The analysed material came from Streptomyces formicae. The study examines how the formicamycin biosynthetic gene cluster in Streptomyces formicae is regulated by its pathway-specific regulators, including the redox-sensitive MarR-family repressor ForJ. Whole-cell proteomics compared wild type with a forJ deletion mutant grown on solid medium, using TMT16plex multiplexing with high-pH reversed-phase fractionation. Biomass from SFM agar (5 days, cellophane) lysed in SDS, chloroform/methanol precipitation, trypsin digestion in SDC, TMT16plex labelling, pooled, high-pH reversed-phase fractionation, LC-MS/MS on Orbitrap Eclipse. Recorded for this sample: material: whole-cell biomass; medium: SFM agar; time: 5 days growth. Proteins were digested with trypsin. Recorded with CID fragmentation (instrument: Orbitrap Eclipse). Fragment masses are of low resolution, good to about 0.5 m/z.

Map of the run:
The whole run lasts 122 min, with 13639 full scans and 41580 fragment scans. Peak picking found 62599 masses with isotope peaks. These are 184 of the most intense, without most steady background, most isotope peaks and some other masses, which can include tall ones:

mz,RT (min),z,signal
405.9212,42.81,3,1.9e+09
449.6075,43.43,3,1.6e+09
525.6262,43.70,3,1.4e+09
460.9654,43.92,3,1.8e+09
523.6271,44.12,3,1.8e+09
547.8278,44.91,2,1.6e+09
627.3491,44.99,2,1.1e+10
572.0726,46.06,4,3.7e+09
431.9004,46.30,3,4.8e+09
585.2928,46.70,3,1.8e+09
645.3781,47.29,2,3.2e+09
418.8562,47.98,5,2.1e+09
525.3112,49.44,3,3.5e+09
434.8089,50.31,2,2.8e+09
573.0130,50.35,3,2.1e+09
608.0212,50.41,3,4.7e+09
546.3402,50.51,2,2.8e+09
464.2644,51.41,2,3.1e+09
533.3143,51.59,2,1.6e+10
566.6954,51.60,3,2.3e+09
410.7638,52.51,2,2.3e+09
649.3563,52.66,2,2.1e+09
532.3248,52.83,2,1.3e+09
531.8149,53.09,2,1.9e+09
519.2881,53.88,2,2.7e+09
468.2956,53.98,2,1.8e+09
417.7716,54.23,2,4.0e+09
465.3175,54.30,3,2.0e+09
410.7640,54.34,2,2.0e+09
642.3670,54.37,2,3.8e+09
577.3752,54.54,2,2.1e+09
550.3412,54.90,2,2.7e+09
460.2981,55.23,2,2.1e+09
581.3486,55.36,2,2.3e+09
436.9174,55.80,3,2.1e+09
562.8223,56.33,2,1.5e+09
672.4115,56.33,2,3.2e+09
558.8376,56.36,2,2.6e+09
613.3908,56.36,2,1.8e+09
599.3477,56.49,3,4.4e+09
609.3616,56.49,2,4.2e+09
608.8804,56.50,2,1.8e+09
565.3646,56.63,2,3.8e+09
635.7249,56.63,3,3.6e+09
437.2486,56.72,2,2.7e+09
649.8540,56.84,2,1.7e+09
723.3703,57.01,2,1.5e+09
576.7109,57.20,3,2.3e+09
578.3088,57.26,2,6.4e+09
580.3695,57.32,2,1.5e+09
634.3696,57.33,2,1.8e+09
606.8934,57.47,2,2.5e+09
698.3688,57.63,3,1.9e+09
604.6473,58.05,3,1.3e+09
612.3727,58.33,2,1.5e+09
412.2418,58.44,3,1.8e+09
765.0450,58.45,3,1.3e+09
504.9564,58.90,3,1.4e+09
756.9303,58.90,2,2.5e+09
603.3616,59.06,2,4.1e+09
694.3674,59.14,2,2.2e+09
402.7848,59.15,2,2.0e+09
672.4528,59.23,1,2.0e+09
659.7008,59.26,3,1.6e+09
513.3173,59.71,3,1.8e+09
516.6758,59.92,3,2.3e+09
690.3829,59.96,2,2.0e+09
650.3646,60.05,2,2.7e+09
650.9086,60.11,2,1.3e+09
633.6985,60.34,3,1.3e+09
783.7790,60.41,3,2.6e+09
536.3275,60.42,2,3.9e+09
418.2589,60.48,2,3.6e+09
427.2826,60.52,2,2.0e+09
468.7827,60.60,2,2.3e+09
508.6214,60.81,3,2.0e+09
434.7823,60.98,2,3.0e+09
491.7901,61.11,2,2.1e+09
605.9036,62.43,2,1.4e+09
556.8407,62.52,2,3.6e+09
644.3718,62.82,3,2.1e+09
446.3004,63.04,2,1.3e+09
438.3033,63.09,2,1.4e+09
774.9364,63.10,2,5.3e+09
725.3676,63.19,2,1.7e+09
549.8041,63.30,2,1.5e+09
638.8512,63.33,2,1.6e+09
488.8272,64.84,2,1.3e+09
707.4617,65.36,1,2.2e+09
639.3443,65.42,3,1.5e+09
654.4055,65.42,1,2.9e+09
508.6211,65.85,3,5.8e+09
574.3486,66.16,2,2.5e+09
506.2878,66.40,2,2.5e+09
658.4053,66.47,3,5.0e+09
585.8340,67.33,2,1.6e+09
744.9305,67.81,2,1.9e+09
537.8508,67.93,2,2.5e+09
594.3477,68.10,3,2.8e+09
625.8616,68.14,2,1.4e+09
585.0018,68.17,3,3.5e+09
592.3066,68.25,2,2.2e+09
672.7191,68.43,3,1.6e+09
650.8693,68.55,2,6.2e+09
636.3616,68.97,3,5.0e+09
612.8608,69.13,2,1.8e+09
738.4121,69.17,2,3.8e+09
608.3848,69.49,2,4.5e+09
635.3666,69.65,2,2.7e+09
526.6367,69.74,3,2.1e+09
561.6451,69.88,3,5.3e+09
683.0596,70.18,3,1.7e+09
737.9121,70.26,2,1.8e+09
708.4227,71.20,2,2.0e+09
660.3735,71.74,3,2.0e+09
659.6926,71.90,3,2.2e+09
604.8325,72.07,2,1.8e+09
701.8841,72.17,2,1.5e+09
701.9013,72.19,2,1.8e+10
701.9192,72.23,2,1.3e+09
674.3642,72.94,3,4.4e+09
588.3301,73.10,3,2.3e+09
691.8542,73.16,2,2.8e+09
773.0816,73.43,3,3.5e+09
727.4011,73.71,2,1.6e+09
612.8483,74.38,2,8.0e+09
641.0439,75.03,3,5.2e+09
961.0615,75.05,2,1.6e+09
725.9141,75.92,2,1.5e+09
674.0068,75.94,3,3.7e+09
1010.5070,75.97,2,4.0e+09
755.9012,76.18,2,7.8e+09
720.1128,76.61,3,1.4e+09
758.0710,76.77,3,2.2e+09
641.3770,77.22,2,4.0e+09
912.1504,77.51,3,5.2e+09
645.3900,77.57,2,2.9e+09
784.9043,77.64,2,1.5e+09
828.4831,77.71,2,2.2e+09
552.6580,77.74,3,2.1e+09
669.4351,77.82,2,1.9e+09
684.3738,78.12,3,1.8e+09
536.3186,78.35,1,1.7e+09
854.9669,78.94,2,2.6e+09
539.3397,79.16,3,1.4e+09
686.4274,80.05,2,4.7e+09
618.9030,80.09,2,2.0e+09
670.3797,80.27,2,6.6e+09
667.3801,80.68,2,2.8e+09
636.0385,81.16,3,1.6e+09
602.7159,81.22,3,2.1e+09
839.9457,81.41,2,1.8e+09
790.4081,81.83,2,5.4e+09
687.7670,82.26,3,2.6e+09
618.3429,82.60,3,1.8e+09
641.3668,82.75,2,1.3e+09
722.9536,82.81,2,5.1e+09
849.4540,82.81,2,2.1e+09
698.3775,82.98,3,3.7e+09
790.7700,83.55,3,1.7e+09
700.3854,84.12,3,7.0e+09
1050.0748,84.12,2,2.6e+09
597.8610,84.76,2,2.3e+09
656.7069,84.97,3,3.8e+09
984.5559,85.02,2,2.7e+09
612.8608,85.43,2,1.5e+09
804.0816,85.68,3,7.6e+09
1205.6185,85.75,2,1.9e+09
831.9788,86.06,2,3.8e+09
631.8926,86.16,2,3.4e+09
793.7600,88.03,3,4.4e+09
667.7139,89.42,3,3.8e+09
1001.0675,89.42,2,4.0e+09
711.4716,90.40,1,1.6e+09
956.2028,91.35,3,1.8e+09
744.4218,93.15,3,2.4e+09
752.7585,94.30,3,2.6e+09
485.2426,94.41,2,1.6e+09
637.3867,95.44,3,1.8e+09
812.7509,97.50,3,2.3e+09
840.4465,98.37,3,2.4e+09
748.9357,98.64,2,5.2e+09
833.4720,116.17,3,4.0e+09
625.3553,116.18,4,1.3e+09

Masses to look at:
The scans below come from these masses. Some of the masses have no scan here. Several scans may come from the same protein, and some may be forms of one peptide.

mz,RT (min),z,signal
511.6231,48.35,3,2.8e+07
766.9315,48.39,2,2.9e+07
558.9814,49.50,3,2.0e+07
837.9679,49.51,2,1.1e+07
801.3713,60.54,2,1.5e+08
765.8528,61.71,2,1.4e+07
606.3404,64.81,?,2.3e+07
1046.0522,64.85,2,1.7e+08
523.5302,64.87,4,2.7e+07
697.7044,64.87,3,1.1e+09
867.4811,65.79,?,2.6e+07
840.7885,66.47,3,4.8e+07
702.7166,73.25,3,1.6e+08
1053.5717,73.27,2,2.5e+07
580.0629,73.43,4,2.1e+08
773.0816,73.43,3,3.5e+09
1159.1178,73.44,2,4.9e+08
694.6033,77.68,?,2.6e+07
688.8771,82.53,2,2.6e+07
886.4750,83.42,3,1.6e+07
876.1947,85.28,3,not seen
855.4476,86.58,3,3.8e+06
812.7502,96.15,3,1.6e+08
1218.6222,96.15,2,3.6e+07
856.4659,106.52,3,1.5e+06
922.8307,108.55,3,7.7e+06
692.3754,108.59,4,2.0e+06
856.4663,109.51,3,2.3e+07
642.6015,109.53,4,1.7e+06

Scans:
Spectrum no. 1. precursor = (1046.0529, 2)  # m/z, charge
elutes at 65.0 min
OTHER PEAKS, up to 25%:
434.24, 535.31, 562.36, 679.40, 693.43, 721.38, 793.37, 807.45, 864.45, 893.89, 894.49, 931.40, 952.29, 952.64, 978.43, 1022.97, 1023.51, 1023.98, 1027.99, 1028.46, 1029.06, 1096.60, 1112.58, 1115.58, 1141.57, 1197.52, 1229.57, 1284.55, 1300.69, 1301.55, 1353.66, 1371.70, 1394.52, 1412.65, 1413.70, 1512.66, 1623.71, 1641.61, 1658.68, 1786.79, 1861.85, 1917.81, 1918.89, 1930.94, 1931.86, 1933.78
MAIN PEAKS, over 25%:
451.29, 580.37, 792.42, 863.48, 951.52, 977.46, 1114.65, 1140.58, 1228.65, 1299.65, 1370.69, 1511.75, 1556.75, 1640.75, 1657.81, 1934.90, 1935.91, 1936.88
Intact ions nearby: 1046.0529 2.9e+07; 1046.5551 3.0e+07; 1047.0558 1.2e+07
Marked peaks: y1 (451.29) | y2 (580.37) | y3 (679.40) | y4 (807.45) | y5 (894.49) | y6 (951.52) | y7 (1114.65) | y8 (1228.65) | y9 (1299.65) | y10 (1370.69) | y11 (1556.75) | y12 (1657.81) | b1 (434.24) | b2 (535.31) | b3 (721.38) | b4 (792.42) | b5 (863.48) | b6 (977.46) | b7 (1140.58) | b8 (1197.52) | b9 (1284.55) | b10 (1412.65) | b11 (1511.75) | b12 (1640.75) | y2-18 (562.36) | y7-18 (1096.60) | y10-17 (1353.66) | b10-18 (1394.52) | b12-17 (1623.71) | a3 (693.43) | a7 (1112.58) | b4 iso1 (793.37) | b5 iso1 (864.45) | b6 iso1 (978.43) | y7 iso1 (1115.58) | b7 iso1 (1141.57) | y8 iso1 (1229.57) | y9 iso1 (1300.69) | y10 iso1 (1371.70) | b10 iso1 (1413.70) | b11 iso1 (1512.66) | b12 iso1 (1641.61) | y12 iso1 (1658.68)
Best hit: [TMTpro]-ETWAANYGSQVEK[TMTpro]
How sure: 0.99
Could also be: -

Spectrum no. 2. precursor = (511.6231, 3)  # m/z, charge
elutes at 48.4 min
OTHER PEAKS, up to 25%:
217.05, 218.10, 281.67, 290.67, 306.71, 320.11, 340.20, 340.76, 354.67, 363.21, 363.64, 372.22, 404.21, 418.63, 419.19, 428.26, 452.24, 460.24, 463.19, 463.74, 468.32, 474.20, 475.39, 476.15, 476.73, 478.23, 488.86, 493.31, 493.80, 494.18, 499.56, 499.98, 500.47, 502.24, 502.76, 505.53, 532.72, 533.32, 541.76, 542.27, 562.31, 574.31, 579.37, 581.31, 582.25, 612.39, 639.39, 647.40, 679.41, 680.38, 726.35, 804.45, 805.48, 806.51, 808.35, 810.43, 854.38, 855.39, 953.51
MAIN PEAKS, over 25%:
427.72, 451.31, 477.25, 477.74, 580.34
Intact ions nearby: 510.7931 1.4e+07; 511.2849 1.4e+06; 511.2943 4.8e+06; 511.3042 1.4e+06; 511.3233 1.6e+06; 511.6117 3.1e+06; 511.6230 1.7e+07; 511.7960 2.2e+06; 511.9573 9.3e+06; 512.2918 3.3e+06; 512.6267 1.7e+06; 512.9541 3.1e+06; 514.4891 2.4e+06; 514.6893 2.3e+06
Against scan 1, the neutral mass is about 558.24 Da lighter. Recurring here: scan 1's y1, y2 and y3. Shifted by that mass: that scan's b6 to 419.19 (b1 here), b8 to 639.39 (b3 here), b9 to 726.35 (b4 here), b10 to 854.38 (b5 here), b11 to 953.51 (b6 here).
Marked peaks: y1 (451.31) | y2 (580.34) | y2(2+) (290.67) | y3 (679.41) | y3(2+) (340.20) | y4(2+) (404.21) | y6(2+) (476.73) | b1 (419.19) | b3 (639.39) | b4 (726.35) | b4(2+) (363.64) | b5 (854.38) | b5(2+) (427.72) | b6 (953.51) | b6(2+) (477.25) | b7(2+) (541.76) | y2-18 (562.31) | b5-18(2+) (418.63) | b6-18(2+) (468.32) | y1 iso1 (452.24) | y2 iso1 (581.31) | y3 iso1 (680.38) | b5 iso1 (855.39)
Best hit: [TMTpro]-NYGSQVEK[TMTpro]
How sure: 0.99
Could also be: -

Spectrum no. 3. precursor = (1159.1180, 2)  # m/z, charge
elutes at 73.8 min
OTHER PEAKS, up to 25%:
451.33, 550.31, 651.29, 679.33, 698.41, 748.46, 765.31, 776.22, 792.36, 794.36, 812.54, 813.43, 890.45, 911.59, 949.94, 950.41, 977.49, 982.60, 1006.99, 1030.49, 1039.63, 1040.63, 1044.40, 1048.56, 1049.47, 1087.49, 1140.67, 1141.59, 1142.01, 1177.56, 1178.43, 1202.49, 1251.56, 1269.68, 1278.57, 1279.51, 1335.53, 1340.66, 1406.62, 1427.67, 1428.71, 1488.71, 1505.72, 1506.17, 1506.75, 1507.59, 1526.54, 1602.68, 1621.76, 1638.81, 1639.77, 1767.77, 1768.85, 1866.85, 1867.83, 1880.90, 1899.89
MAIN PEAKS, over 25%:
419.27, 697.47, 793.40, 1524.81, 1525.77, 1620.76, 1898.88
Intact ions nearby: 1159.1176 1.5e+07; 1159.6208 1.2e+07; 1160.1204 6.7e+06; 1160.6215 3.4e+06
Marked peaks: y1 (451.33) | y2 (550.31) | y3 (697.47) | y4 (812.54) | y5 (911.59) | y6 (982.60) | y7 (1039.63) | y8 (1140.67) | y9 (1269.68) | y10 (1340.66) | y11 (1427.67) | y12 (1524.81) | y13 (1638.81) | y15 (1898.88) | y15(2+) (949.94) | b1 (419.27) | b3 (679.33) | b4 (793.40) | b5 (890.45) | b6 (977.49) | b7 (1048.56) | b8 (1177.56) | b9 (1278.57) | b10 (1335.53) | b11 (1406.62) | b12 (1505.72) | b13 (1620.76) | b14 (1767.77) | b15 (1866.85) | y12-18 (1506.75) | y15-18 (1880.90) | b7-18 (1030.49) | b12-17 (1488.71) | b13-18 (1602.68) | a3 (651.29) | a4 (765.31) | y3 iso1 (698.41) | b4 iso1 (794.36) | y4 iso1 (813.43) | y7 iso1 (1040.63) | b7 iso1 (1049.47) | y8 iso1 (1141.59) | b8 iso1 (1178.43) | b9 iso1 (1279.51) | y11 iso1 (1428.71) | y12-18 iso1 (1507.59) | y12 iso1 (1525.77) | b13 iso1 (1621.76) | y13 iso1 (1639.77) | b14 iso1 (1768.85) | b15 iso1 (1867.83) | y15 iso1 (1899.89)
Best hit: [TMTpro]-NPYNPSAETGAVDFVK[TMTpro]
How sure: 0.99
Could also be: -

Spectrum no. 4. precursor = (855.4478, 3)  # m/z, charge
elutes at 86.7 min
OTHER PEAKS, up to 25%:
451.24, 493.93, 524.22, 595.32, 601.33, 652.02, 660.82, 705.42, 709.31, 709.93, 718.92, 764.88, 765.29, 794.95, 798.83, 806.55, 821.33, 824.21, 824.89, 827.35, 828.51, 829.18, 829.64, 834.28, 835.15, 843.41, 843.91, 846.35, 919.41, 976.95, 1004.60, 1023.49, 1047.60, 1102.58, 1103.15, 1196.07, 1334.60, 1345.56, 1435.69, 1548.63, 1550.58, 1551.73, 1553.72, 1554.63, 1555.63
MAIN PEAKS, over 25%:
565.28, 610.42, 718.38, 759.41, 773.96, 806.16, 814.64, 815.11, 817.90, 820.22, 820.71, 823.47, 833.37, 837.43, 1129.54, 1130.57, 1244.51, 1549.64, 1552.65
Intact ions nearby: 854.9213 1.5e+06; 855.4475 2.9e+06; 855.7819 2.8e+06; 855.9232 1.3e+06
Marked peaks: y6 (705.42) | y7 (820.22) | y8 (919.41) | y10 (1129.54) | y10(2+) (565.28) | y11 (1244.51) | y12 (1345.56) | y14(2+) (759.41) | b6 (1047.60) | b6(2+) (524.22) | b8(2+) (610.42) | b9(2+) (660.82) | b10 (1435.69) | b10(2+) (718.38) | b12(2+) (823.47) | b16(2+) (1023.49) | b18(2+) (1102.58) | b19(2+) (1196.07) | b12-18(2+) (814.64) | y13(2+) or b10-18(2+) (709.31) | y10 iso1 (1130.57)
Best hit: K[TMTpro]ITDWVTATDPIVDADGTWR
How sure: 0.95
Could also be: -

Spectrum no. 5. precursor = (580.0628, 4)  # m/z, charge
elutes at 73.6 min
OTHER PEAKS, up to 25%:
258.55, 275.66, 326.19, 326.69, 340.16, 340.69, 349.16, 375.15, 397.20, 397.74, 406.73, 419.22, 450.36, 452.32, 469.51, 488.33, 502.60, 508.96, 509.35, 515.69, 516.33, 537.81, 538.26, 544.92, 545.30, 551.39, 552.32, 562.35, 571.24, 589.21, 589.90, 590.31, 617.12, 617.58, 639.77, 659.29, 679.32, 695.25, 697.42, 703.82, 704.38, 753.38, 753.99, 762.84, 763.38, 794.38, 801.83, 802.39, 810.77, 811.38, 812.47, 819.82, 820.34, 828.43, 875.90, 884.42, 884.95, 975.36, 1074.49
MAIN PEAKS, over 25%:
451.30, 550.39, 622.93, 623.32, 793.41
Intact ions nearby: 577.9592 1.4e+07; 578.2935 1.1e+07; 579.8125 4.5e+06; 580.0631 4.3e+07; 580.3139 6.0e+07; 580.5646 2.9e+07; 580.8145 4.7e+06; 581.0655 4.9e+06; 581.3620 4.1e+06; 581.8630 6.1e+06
Same neutral mass as scan 3, in a different charge state and at about the same time. The peaks in common include scan 3's b1, b3, b4, y1, y2 and y3.
Marked peaks: y1 (451.30) | y2 (550.39) | y2(2+) (275.66) | y3 (697.42) | y4(2+) (406.73) | y12(2+) (762.84) | y13(2+) (819.82) | b1 (419.22) | b2 (516.33) | b3 (679.32) | b4 (793.41) | b4(2+) (397.20) | b9(2+) (639.77) | b11(2+) (703.82) | b12(2+) (753.38) | b14(2+) (884.42) | a2 (488.33) | y1 iso1 (452.32) | y2 iso1 (551.39)
Best hit: [TMTpro]-NPYNPSAETGAVDFVK[TMTpro]
How sure: 0.99
Could also be: -

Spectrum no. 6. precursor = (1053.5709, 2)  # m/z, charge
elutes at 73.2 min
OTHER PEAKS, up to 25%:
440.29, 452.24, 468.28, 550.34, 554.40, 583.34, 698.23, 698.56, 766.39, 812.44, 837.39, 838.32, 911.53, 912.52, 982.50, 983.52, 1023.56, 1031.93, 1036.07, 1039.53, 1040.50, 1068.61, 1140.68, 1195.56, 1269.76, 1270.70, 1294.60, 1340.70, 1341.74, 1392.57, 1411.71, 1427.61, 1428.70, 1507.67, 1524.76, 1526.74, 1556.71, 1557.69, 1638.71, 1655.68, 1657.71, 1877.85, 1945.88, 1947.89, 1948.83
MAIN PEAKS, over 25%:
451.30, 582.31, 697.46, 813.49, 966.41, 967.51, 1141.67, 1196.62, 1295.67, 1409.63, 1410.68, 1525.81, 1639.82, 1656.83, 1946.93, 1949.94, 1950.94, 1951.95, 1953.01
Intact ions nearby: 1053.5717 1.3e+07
Relative to scan 3, the neutral mass is about 211.09 Da lighter. Recurring here: scan 3's y5, y6, y7, y8, y9, y10, y11 and y12. Shifted by that mass: that scan's b3 to 468.28 (b1 here), b4 to 582.31 (b2 here), b6 to 766.39 (b4 here), b7 to 837.39 (b5 here), b8 to 966.41 (b6 here).
Marked peaks: y1 (451.30) | y2 (550.34) | y3 (697.46) | y4 (812.44) | y5 (911.53) | y6 (982.50) | y7 (1039.53) | y8 (1140.68) | y9 (1269.76) | y10 (1340.70) | y11 (1427.61) | y12 (1524.76) | b1 (468.28) | b2 (582.31) | b4 (766.39) | b5 (837.39) | b6 (966.41) | b9 (1195.56) | b10 (1294.60) | b11 (1409.63) | b12 (1556.71) | b13 (1655.68) | y11-17 (1410.68) | y12-17 (1507.67) | b11-17 (1392.57) | a1 (440.29) | a2 (554.40) | y13 or b13-17 (1638.71) | y1 iso1 (452.24) | b2 iso1 (583.34) | b5 iso1 (838.32) | y5 iso1 (912.52) | y6 iso1 (983.52) | y11-17 iso1 (1411.71)
Best hit: [TMTpro]-YNPSAETGAVDFVK[TMTpro]
How sure: 0.99
Could also be: -

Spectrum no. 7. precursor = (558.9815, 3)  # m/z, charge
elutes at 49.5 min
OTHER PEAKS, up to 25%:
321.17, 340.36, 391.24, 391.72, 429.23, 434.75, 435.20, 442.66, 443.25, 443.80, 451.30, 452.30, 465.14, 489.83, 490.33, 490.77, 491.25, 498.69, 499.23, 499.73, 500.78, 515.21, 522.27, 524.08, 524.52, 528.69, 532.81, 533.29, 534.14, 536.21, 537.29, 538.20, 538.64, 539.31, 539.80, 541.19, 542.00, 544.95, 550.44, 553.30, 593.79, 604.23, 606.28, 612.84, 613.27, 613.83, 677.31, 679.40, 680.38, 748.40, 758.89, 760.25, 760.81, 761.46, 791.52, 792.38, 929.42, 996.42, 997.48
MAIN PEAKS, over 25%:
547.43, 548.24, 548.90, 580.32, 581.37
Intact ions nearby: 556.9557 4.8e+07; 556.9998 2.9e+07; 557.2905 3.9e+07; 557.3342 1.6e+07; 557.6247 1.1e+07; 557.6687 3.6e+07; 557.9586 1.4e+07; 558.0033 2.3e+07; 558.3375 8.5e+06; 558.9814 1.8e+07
Marked peaks: y1 (451.30) | y2 (580.32) | y3 (679.40) | b7 (996.42) | b7(2+) (499.23) | b8(2+) (548.24) | b9(2+) (613.27) | b2-18 (429.23) | b7-18(2+) (489.83) | a3 (533.29) | y2 iso1 (581.37)
Best hit: [TMTpro]-AANYGSQVEK[TMTpro]
How sure: 0.40
Could also be: -

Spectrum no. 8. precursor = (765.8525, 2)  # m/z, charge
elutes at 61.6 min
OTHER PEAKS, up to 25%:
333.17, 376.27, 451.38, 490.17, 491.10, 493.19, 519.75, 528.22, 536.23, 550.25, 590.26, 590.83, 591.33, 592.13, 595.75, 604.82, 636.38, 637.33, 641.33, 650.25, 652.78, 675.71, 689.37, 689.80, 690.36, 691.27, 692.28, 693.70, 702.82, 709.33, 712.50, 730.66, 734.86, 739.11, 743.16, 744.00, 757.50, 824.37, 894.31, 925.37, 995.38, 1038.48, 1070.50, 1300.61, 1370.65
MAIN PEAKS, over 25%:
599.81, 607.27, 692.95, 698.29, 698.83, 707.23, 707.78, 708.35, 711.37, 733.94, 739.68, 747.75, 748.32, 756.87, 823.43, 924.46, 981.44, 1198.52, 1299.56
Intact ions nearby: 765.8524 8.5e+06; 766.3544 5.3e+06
Marked peaks: y3 (333.17) | y4 (493.19) | y5 (550.25) | y6 (607.27) | y7 (708.35) | y8 (894.31) | y9 (995.38) | b1 (376.27) | b2 (536.23) | b3 (637.33) | b4 (823.43) | b5 (924.46) | b6 (981.44) | b7 (1038.48) | b8 (1198.52) | b9 (1299.56) | y6-17 (590.26) | y7-17 (691.27) | prec-18(2+) (756.87) | y7 iso1 (709.33) | b4 iso1 (824.37) | b5 iso1 (925.37) | b9 iso1 (1300.61)
Best hit: [TMTpro]-AC[Carbamidomethyl]TWTGGC[Carbamidomethyl]TNV
How sure: 0.99
Could also be: -

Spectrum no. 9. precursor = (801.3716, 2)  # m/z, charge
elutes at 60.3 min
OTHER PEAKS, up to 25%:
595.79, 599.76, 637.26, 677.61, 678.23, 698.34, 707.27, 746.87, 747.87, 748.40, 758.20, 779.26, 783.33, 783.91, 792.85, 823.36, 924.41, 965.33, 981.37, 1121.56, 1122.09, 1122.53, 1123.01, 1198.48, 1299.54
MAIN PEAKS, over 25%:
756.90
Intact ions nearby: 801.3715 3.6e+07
Relative to scan 8, this peptide measures about 71.04 Da heavier. Shared peaks include that scan's b4, b5, b8 and b9. Moved by the same mass: scan 8's y7 to 779.26 (y8 here).
Marked peaks: y8 (779.26) | b4 (823.36) | b5 (924.41) | b8 (1198.48) | b9 (1299.54)
Best hit: [TMTpro]-AC[Carbamidomethyl]TWTGGC[Carbamidomethyl]TNVA
How sure: 0.90
Could also be: -

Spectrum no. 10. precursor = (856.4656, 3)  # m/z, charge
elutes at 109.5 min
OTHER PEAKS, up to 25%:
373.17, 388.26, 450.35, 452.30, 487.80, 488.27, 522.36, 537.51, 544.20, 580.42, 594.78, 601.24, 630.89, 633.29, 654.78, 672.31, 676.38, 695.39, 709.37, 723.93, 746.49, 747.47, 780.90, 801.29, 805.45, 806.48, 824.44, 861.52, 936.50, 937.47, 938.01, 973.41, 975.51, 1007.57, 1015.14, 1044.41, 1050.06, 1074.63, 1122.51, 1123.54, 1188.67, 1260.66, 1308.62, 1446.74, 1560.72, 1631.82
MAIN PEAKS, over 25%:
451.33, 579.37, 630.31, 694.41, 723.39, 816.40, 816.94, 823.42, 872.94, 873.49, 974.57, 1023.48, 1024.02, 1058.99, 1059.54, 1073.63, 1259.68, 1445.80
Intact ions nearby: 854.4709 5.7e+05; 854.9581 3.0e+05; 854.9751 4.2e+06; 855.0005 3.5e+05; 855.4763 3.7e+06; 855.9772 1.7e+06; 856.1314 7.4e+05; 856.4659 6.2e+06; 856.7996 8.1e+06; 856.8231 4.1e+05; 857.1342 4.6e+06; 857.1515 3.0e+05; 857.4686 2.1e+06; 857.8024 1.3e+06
Marked peaks: y1 (451.33) | y2 (522.36) | y3 (579.37) | y4 (694.41) | y5 (823.42) | y6 (936.50) | y7 (1007.57) | y8 (1122.51) | y9 (1308.62) | y9(2+) (654.78) | b4 (633.29) | b5 (746.49) | b6 (861.52) | b7 (974.57) | b7(2+) (487.80) | b8 (1073.63) | b8(2+) (537.51) | b9 (1188.67) | b9(2+) (594.78) | b10 (1259.68) | b10(2+) (630.31) | b11 (1445.80) | b11(2+) (723.39) | b12 (1560.72) | b12(2+) (780.90) | b13 (1631.82) | b13(2+) (816.40) | b14(2+) (872.94) | b17(2+) (1023.48) | b18(2+) (1059.54) | y4-18 (676.38) | y5-18 (805.45) | b18-18(2+) (1050.06) | y1 iso1 (452.30) | y3 iso1 (580.42) | y4 iso1 (695.39) | b5 iso1 (747.47) | y5 iso1 (824.44) | b7 iso1 (975.51) | b8 iso1 (1074.63) | y8 iso1 (1123.54) | b10 iso1 (1260.66) | b11 iso1 (1446.74)
Best hit: [TMTpro]-GTGLIDIVDAWDAIEDGAK[TMTpro]
How sure: 0.99
Could also be: -

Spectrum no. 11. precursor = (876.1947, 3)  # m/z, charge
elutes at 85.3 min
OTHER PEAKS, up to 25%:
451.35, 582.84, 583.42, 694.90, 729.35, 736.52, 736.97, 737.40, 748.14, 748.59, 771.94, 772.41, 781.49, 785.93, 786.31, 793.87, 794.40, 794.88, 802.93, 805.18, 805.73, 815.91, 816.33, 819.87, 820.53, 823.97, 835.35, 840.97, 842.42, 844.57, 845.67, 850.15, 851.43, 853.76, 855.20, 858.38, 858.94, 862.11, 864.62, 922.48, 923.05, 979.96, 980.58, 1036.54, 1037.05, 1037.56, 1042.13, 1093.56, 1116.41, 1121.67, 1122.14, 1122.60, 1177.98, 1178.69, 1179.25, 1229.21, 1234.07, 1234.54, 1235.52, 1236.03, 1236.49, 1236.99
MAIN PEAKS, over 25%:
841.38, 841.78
Marked peaks: y1 (451.35) | y14(2+) (1037.05) | y17(2+) (1178.69) | y10-18(2+) (841.78)
Best hit: GITIGILDSGIDLGHPALK[TMTpro]K[TMTpro]
How sure: 0.99
Could also be: -

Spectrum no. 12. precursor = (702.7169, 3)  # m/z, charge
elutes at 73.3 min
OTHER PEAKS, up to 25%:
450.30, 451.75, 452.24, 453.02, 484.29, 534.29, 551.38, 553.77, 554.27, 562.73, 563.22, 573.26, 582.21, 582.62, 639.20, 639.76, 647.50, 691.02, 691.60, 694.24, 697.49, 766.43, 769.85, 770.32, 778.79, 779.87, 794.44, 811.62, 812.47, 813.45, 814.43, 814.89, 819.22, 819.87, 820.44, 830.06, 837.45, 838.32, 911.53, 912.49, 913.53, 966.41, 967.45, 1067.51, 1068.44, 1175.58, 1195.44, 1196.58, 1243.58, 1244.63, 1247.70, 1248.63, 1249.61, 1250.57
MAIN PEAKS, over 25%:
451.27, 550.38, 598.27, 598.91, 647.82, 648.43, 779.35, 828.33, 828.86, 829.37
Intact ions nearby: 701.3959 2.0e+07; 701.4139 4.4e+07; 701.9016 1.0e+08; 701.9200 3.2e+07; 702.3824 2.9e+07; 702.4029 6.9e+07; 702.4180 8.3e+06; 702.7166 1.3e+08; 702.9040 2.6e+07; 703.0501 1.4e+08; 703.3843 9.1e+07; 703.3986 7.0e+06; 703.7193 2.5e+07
Same neutral mass as scan 6, in a different charge state and at about the same time. Shared peaks include that scan's b5, b6, b9, y1, y2, y3, y4 and y5.
Marked peaks: y1 (451.27) | y2 (550.38) | y3 (697.49) | y4 (812.47) | y5 (911.53) | b2 (582.21) | b4 (766.43) | b5 (837.45) | b6 (966.41) | b7 (1067.51) | b8(2+) (562.73) | b9 (1195.44) | b9(2+) (598.27) | b10(2+) (647.82) | b12(2+) (779.35) | b13(2+) (828.86) | y4-18 (794.44) | b8-18(2+) (553.77) | a2 (554.27) | y2 iso1 (551.38) | y4 iso1 (813.45)
Best hit: [TMTpro]-YNPSAETGAVDFVK[TMTpro]
How sure: 0.99
Could also be: -

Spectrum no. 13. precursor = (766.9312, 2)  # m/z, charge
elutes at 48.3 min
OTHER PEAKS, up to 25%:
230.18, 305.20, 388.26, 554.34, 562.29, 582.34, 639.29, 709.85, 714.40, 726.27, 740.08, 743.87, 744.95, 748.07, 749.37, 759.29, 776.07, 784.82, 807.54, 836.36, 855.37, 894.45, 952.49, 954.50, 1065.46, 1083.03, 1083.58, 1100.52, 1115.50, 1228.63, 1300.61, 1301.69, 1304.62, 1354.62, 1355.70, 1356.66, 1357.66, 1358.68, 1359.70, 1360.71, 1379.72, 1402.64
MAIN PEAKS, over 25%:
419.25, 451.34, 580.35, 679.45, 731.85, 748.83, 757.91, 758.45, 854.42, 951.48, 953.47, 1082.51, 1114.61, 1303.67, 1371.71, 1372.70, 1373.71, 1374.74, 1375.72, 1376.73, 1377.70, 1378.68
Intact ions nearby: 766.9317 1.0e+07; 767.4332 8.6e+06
Same neutral mass as scan 2, at another charge and at about the same time. Shared peaks include scan 2's b1, b3, b4, b5, b6, y1, y2 and y3.
Marked peaks: y1 (451.34) | y2 (580.35) | y3 (679.45) | y4 (807.54) | y5 (894.45) | y6 (951.48) | y7 (1114.61) | b1 (419.25) | b2 (582.34) | b3 (639.29) | b4 (726.27) | b5 (854.42) | b6 (953.47) | b7 (1082.51) | y2-18 (562.29) | b5-18 (836.36) | b7-17 (1065.46) | a2 (554.34) | prec-18(2+) (757.91) | b5 iso1 (855.37) | y6 iso1 (952.49) | b6 iso1 (954.50) | y7 iso1 (1115.50)
Best hit: [TMTpro]-NYGSQVEK[TMTpro]
How sure: 0.99
Could also be: -

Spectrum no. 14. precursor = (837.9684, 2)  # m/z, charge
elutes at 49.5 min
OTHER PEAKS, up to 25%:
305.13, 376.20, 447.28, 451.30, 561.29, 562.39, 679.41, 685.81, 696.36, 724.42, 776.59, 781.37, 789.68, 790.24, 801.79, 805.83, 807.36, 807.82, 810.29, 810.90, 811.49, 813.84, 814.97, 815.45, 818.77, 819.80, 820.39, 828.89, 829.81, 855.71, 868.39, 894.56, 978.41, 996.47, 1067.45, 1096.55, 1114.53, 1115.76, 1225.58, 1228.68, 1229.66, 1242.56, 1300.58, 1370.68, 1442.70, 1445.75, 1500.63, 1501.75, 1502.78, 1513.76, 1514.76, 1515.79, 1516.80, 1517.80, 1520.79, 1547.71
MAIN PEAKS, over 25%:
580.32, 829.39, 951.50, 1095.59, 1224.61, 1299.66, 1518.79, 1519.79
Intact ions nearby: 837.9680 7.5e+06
Compared with scan 13, the neutral mass is about 142.07 Da heavier. The peaks in common include that scan's y1, y2, y3, y4, y5, y6 and y7. Shifted by that mass: scan 13's b1 to 561.29 (b3 here), b2 to 724.42 (b4 here), b3 to 781.37 (b5 here), b4 to 868.39 (b6 here), b5 to 996.47 (b7 here).
Marked peaks: y1 (451.30) | y2 (580.32) | y3 (679.41) | y4 (807.36) | y5 (894.56) | y6 (951.50) | y7 (1114.53) | y8 (1228.68) | y9 (1299.66) | b1 (376.20) | b2 (447.28) | b3 (561.29) | b4 (724.42) | b5 (781.37) | b6 (868.39) | b7 (996.47) | b8 (1095.59) | b9 (1224.61) | b7-18 (978.41) | a4 (696.36) | prec-18(2+) (828.89) | b9 iso1 (1225.58) | y8 iso1 (1229.66) | y9 iso1 (1300.58)
Best hit: [TMTpro]-AANYGSQVEK[TMTpro]
How sure: 0.99
Could also be: -

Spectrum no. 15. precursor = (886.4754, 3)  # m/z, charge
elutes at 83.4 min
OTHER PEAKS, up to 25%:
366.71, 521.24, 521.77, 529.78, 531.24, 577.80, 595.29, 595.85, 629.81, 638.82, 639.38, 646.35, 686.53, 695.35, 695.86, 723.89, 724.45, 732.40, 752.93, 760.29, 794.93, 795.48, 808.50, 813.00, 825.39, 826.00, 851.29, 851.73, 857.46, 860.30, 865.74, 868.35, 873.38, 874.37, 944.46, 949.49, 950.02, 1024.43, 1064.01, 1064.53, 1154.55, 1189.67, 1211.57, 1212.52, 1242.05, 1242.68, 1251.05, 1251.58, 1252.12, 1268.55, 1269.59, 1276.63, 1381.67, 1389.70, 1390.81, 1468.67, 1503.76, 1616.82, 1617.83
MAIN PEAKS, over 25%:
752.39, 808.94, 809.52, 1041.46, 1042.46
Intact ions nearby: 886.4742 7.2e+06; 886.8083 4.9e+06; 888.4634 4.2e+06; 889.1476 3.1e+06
Marked peaks: y5 (531.24) | y6 (646.35) | y7 (760.29) | y8 (873.38) | y10 (1041.46) | y10(2+) (521.24) | y11 (1154.55) | y11(2+) (577.80) | y12 (1211.57) | y13 (1268.55) | y14 (1381.67) | y15 (1468.67) | b4 (732.40) | b4(2+) (366.71) | b7(2+) (529.78) | b8 (1189.67) | b8(2+) (595.29) | b9 (1276.63) | b9(2+) (638.82) | b10 (1389.70) | b10(2+) (695.35) | b11(2+) (723.89) | b12 (1503.76) | b12(2+) (752.39) | b13 (1616.82) | b13(2+) (808.94) | b16(2+) (949.49) | b18(2+) (1064.01) | b22(2+) (1242.05) | y10-17 (1024.43) | y13-17 (1251.58) | b10-18(2+) (686.53) | y8 iso1 (874.37) | y10 iso1 (1042.46) | y12 iso1 (1212.52) | y13 iso1 (1269.59) | b10 iso1 (1390.81) | b13 iso1 (1617.83)
Best hit: [TMTpro]-RGVDIVNMSIGGLPALNDGNNAR
How sure: 0.99
Could also be: -

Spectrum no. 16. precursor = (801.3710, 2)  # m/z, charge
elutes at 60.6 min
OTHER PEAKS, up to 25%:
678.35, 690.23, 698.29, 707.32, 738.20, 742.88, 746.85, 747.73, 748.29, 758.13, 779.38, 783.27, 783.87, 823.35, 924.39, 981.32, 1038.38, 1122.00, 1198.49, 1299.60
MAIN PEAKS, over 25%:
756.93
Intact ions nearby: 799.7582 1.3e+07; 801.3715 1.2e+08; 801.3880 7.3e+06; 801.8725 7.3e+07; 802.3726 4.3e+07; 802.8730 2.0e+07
Same precursor as scan 9 and at about the same time. Recurring here: scan 9's b4, b5, b8, b9 and y8.
Marked peaks: y7 (678.35) | y8 (779.38) | b4 (823.35) | b5 (924.39) | b7 (1038.38) | b8 (1198.49) | b9 (1299.60)
Best hit: [TMTpro]-AC[Carbamidomethyl]TWTGGC[Carbamidomethyl]TNVA
How sure: 0.90
Could also be: -

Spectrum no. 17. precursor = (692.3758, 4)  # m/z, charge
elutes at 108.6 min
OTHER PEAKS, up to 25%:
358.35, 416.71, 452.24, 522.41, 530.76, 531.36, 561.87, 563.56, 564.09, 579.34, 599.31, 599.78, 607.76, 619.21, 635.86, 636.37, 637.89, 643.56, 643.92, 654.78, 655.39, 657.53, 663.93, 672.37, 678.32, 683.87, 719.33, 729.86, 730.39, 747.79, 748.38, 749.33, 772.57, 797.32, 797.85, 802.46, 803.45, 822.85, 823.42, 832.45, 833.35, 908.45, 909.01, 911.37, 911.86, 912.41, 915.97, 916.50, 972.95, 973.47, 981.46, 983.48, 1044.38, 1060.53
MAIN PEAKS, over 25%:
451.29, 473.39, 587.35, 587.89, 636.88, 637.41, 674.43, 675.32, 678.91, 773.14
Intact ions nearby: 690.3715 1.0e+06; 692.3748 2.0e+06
Against scan 10, this peptide measures about 199.10 Da heavier. Shared peaks include that scan's y1, y2, y3 and y5. Moved by the same mass, divided by the ion's charge: scan 10's b4 to 832.45 (b6 here), b6 to 1060.53 (b8 here), b8(2+) to 636.88 (b10(2+) here), b10(2+) to 729.86 (b12(2+) here), b11(2+) to 822.85 (b13(2+) here).
Marked peaks: y1 (451.29) | y2 (522.41) | y3 (579.34) | y5 (823.42) | y11(2+) (747.79) | y12(2+) (797.32) | y14(2+) (911.37) | b5 (719.33) | b6 (832.45) | b7(2+) (473.39) | b8 (1060.53) | b10(2+) (636.88) | b12(2+) (729.86) | b13(2+) (822.85) | b15(2+) (915.97) | y1 iso1 (452.24) | b6 iso1 (833.35)
Best hit: [TMTpro]-AQGTGLIDIVDAWDAIEDGAK[TMTpro]
How sure: 0.99
Could also be: -

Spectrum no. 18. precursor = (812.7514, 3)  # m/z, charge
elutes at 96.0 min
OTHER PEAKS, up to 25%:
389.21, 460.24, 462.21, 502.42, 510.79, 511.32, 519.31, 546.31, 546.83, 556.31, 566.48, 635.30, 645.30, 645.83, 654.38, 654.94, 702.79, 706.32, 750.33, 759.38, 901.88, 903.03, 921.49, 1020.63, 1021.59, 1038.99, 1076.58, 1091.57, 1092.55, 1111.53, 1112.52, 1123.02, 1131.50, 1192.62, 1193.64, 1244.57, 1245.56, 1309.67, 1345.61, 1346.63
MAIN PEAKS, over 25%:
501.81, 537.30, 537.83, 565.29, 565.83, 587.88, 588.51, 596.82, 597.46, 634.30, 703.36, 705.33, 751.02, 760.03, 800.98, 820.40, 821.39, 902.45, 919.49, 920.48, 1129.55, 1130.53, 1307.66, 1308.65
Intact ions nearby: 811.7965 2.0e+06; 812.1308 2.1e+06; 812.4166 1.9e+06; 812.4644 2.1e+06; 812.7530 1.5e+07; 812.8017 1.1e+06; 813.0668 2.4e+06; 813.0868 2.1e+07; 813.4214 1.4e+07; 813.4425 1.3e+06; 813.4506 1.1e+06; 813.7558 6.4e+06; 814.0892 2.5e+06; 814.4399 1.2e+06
Against scan 4, the neutral mass is about 128.09 Da lighter. The peaks in common include that scan's y6, y10, y10(2+), y11 and y12. Moved by the same mass, divided by the ion's charge: that scan's b10 to 1307.66 (b9 here), b10(2+) to 654.38 (b9(2+) here), b18(2+) to 1038.99 (b17(2+) here).
Marked peaks: y3 (462.21) | y5 (634.30) | y6 (705.33) | y10 (1129.55) | y10(2+) (565.29) | y11 (1244.57) | y12 (1345.61) | b6 (1020.63) | b7 (1091.57) | b8 (1192.62) | b9 (1307.66) | b9(2+) (654.38) | b10(2+) (703.36) | b17(2+) (1038.99) | y10-18 (1111.53) | y10-17 (1112.52) | y10-18(2+) (556.31) | b9-18(2+) (645.30) | y8(2+) or b5(2+) (460.24) | b2 or y4 (519.31) | y14-18(2+) or b11-18(2+) (750.33) | y14(2+) or b11(2+) (759.38) | b4 or y7 (820.40) | y16(2+) or b14(2+) (901.88) | b5 or y8 (919.49) | y5 iso1 (635.30) | y6 iso1 (706.32) | b6 iso1 (1021.59) | b8 iso1 (1193.64)
Best hit: [TMTpro]-ITDWVTATDPIVDADGTWR
How sure: 0.99
Could also be: -

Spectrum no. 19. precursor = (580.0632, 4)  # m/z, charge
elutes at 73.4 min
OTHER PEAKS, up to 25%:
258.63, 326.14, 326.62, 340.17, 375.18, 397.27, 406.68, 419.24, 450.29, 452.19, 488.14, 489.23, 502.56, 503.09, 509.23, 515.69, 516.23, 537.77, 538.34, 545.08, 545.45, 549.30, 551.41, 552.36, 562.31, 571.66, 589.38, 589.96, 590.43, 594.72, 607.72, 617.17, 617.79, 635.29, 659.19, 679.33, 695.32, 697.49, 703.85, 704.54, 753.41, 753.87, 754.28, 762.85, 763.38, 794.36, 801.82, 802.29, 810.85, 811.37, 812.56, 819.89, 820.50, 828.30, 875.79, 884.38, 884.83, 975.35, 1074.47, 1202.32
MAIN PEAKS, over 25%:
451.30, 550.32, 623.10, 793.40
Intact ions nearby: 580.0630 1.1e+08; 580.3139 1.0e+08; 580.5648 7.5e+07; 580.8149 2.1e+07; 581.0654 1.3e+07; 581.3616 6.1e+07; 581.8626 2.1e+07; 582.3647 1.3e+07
Same precursor as scan 5 and at about the same time. The peaks in common include scan 5's b12(2+), b14(2+), y1, y2, y3, y4(2+), y12(2+) and y13(2+).
Marked peaks: y1 (451.30) | y2 (550.32) | y3 (697.49) | y4(2+) (406.68) | y9(2+) (635.29) | y12(2+) (762.85) | y13(2+) (819.89) | b1 (419.24) | b2 (516.23) | b3 (679.33) | b4 (793.40) | b4(2+) (397.27) | b8(2+) (589.38) | b11(2+) (703.85) | b12(2+) (753.41) | b13(2+) (810.85) | b14(2+) (884.38) | b3(2+) or y3-18(2+) (340.17) | y1 iso1 (452.19) | y2 iso1 (551.41)
Best hit: [TMTpro]-NPYNPSAETGAVDFVK[TMTpro]
How sure: 0.99
Could also be: -

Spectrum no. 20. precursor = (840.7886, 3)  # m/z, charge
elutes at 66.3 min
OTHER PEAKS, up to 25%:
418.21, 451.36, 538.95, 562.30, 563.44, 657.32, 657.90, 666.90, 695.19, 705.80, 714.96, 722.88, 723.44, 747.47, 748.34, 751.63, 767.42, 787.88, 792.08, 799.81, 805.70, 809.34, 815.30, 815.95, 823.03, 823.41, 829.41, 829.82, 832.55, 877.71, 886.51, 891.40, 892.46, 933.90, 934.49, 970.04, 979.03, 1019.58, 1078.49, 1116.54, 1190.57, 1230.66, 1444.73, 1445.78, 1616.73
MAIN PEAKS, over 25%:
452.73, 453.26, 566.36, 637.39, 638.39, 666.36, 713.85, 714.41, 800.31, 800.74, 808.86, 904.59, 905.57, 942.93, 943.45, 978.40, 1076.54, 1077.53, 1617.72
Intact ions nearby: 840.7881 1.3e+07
Marked peaks: y1 (451.36) | y2 (566.36) | y3 (637.39) | y6 (904.59) | y6(2+) (452.73) | y7 (1019.58) | y8 (1076.54) | y8(2+) (538.95) | y14(2+) (815.30) | b1 (418.21) | b5 (747.47) | b7 (891.40) | b10 (1116.54) | b11 (1230.66) | b12(2+) (666.36) | b13 (1444.73) | b13(2+) (722.88) | b14(2+) (751.63) | b15 (1616.73) | b15(2+) (808.86) | b18(2+) (942.93) | b19(2+) (978.40) | b12-18(2+) (657.32) | b13-18(2+) (713.85) | y3 iso1 (638.39) | b7 iso1 (892.46) | y6 iso1 (905.57) | y8 iso1 (1077.53)
Best hit: [TMTpro]-ISAGNSGPGANTIGDPGLADK[TMTpro]
How sure: 0.99
Could also be: -

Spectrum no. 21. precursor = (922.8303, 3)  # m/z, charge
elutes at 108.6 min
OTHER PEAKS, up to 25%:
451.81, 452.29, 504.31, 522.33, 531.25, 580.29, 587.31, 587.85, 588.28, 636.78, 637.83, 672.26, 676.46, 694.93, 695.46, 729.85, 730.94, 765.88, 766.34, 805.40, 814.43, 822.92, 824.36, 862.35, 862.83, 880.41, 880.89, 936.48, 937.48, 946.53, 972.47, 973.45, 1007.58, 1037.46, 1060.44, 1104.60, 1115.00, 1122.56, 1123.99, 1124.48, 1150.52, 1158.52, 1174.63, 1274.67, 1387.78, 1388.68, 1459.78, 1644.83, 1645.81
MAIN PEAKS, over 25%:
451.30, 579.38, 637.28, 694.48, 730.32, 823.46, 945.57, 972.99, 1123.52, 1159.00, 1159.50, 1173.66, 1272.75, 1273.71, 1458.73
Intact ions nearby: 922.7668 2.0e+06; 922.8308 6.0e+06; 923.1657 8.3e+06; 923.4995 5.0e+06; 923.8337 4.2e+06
Same neutral mass as scan 17, at another charge and at about the same time. The peaks in common include scan 17's b10(2+), b12(2+), b13(2+), y1, y2, y3 and y5.
Marked peaks: y1 (451.30) | y2 (522.33) | y3 (579.38) | y5 (823.46) | y6 (936.48) | y7 (1007.58) | y8 (1122.56) | b7 (945.57) | b9 (1173.66) | b10 (1272.75) | b10(2+) (637.28) | b11 (1387.78) | b12 (1458.73) | b12(2+) (730.32) | b13 (1644.83) | b13(2+) (822.92) | b14(2+) (880.89) | b16(2+) (972.99) | b17(2+) (1037.46) | b19(2+) (1123.52) | b20(2+) (1159.00) | y4-18 (676.46) | y5-18 (805.40) | y8-18 (1104.60) | y4 or b11(2+) (694.48) | y3 iso1 (580.29) | y5 iso1 (824.36) | y6 iso1 (937.48) | b7 iso1 (946.53) | b9 iso1 (1174.63) | b10 iso1 (1273.71) | b11 iso1 (1388.68) | b12 iso1 (1459.78) | b13 iso1 (1645.81)
Best hit: [TMTpro]-AQGTGLIDIVDAWDAIEDGAK[TMTpro]
How sure: 0.99
Could also be: -

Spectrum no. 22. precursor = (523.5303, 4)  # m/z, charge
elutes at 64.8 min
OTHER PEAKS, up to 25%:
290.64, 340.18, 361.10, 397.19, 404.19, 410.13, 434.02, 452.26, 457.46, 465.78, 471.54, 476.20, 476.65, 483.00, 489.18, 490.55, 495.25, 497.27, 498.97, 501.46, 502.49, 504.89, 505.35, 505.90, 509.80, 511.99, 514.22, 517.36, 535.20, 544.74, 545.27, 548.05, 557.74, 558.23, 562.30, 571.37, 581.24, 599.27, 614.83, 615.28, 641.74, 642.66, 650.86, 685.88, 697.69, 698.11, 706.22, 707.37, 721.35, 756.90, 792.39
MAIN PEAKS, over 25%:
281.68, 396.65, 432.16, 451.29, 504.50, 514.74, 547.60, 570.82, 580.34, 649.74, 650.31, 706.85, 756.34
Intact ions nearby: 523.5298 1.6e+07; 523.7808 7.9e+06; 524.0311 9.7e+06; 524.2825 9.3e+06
Same neutral mass as scan 1, at another charge and at about the same time. Shared peaks include that scan's b2, b3, b4, y1 and y2.
Marked peaks: y1 (451.29) | y2 (580.34) | y7(2+) (557.74) | y8(2+) (614.83) | y9(2+) (650.31) | y10(2+) (685.88) | b2 (535.20) | b3 (721.35) | b4 (792.39) | b7(2+) (570.82) | b8(2+) (599.27) | b10(2+) (706.85) | b11(2+) (756.34) | y1 iso1 (452.26) | y2 iso1 (581.24)
Best hit: [TMTpro]-ETWAANYGSQVEK[TMTpro]
How sure: 0.99
Could also be: -

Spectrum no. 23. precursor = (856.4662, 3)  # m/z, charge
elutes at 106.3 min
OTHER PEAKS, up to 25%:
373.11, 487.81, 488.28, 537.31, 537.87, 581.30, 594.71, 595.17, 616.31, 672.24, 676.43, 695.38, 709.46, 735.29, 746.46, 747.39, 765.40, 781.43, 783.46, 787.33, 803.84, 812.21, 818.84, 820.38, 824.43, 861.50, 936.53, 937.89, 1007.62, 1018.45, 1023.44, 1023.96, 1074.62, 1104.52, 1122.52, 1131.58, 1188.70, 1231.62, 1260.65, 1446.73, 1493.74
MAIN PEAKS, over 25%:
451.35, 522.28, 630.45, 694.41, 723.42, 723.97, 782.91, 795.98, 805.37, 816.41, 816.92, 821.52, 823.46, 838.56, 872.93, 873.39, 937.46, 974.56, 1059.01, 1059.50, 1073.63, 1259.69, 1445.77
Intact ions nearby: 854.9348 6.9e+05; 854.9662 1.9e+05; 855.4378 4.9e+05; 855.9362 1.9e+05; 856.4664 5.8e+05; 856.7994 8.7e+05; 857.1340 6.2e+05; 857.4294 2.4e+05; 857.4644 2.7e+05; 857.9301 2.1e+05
Same precursor as scan 10, but 3 min earlier. Shared peaks include scan 10's b18(2+), y1, y2, y4, y5, y6, y7 and y8.
Marked peaks: y1 (451.35) | y2 (522.28) | y4 (694.41) | y5 (823.46) | y6 (936.53) | y7 (1007.62) | y8 (1122.52) | b5 (746.46) | b6 (861.50) | b7 (974.56) | b8 (1073.63) | b9 (1188.70) | b9(2+) (595.17) | b10 (1259.69) | b10(2+) (630.45) | b11 (1445.77) | b11(2+) (723.42) | b13(2+) (816.41) | b14(2+) (873.39) | b15(2+) (937.46) | b17(2+) (1023.96) | b18(2+) (1059.50) | y4-18 (676.43) | y5-18 (805.37) | y8-18 (1104.52) | y4 iso1 (695.38) | y5 iso1 (824.43) | b8 iso1 (1074.62) | b10 iso1 (1260.65) | b11 iso1 (1446.73)
Best hit: [TMTpro]-GTGLIDIVDAWDAIEDGAK[TMTpro]
How sure: 0.99
Could also be: -

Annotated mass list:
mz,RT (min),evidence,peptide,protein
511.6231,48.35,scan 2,[TMTpro]-NYGSQVEK[TMTpro],Outer membrane stress sensor protease DegS (A0A291Q840)
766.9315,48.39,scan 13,[TMTpro]-NYGSQVEK[TMTpro],Outer membrane stress sensor protease DegS (A0A291Q840)
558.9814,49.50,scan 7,[TMTpro]-AANYGSQVEK[TMTpro] (only a guess),"Outer membrane stress sensor protease DegS (A0A291Q840), if the peptide is right"
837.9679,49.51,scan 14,[TMTpro]-AANYGSQVEK[TMTpro],Outer membrane stress sensor protease DegS (A0A291Q840)
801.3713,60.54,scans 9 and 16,[TMTpro]-AC[Carbamidomethyl]TWTGGC[Carbamidomethyl]TNVA,Outer membrane stress sensor protease DegS (A0A291Q840)
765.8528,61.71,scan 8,[TMTpro]-AC[Carbamidomethyl]TWTGGC[Carbamidomethyl]TNV,Outer membrane stress sensor protease DegS (A0A291Q840)
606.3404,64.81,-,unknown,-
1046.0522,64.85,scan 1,[TMTpro]-ETWAANYGSQVEK[TMTpro],Outer membrane stress sensor protease DegS (A0A291Q840)
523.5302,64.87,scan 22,[TMTpro]-ETWAANYGSQVEK[TMTpro],Outer membrane stress sensor protease DegS (A0A291Q840)
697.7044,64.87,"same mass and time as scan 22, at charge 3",[TMTpro]-ETWAANYGSQVEK[TMTpro],Outer membrane stress sensor protease DegS (A0A291Q840)
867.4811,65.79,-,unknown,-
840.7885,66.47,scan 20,[TMTpro]-ISAGNSGPGANTIGDPGLADK[TMTpro],Outer membrane stress sensor protease DegS (A0A291Q840)
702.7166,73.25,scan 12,[TMTpro]-YNPSAETGAVDFVK[TMTpro],Outer membrane stress sensor protease DegS (A0A291Q840)
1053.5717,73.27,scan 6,[TMTpro]-YNPSAETGAVDFVK[TMTpro],Outer membrane stress sensor protease DegS (A0A291Q840)
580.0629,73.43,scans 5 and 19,[TMTpro]-NPYNPSAETGAVDFVK[TMTpro],Outer membrane stress sensor protease DegS (A0A291Q840)
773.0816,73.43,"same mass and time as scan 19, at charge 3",[TMTpro]-NPYNPSAETGAVDFVK[TMTpro],Outer membrane stress sensor protease DegS (A0A291Q840)
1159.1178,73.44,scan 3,[TMTpro]-NPYNPSAETGAVDFVK[TMTpro],Outer membrane stress sensor protease DegS (A0A291Q840)
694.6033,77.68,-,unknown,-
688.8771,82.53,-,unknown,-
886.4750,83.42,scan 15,[TMTpro]-RGVDIVNMSIGGLPALNDGNNAR,Outer membrane stress sensor protease DegS (A0A291Q840)
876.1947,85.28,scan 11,GITIGILDSGIDLGHPALK[TMTpro]K[TMTpro],Outer membrane stress sensor protease DegS (A0A291Q840)
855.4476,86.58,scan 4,K[TMTpro]ITDWVTATDPIVDADGTWR,Outer membrane stress sensor protease DegS (A0A291Q840)
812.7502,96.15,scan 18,[TMTpro]-ITDWVTATDPIVDADGTWR,Outer membrane stress sensor protease DegS (A0A291Q840)
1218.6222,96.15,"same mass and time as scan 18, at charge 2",[TMTpro]-ITDWVTATDPIVDADGTWR,Outer membrane stress sensor protease DegS (A0A291Q840)
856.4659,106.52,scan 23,[TMTpro]-GTGLIDIVDAWDAIEDGAK[TMTpro],Outer membrane stress sensor protease DegS (A0A291Q840)
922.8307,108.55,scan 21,[TMTpro]-AQGTGLIDIVDAWDAIEDGAK[TMTpro],Outer membrane stress sensor protease DegS (A0A291Q840)
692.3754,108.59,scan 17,[TMTpro]-AQGTGLIDIVDAWDAIEDGAK[TMTpro],Outer membrane stress sensor protease DegS (A0A291Q840)
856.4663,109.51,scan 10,[TMTpro]-GTGLIDIVDAWDAIEDGAK[TMTpro],Outer membrane stress sensor protease DegS (A0A291Q840)
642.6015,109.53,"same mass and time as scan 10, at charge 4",[TMTpro]-GTGLIDIVDAWDAIEDGAK[TMTpro],Outer membrane stress sensor protease DegS (A0A291Q840)

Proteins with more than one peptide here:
- Scans 1, 2, 3, 4, 5, 6, 8, 9, 10, 11, 12, 13, 14, 15, 16, 17, 18, 19, 20, 21, 22 and 23: 14 peptides of Outer membrane stress sensor protease DegS (KY5_2774, A0A291Q840). These scans cover residues 171-186, 195-214, 221-240, 414-425, 437-459, 476-496, 507-519 and 625-645 of its 1094 residues. Scan 7 may belong here too.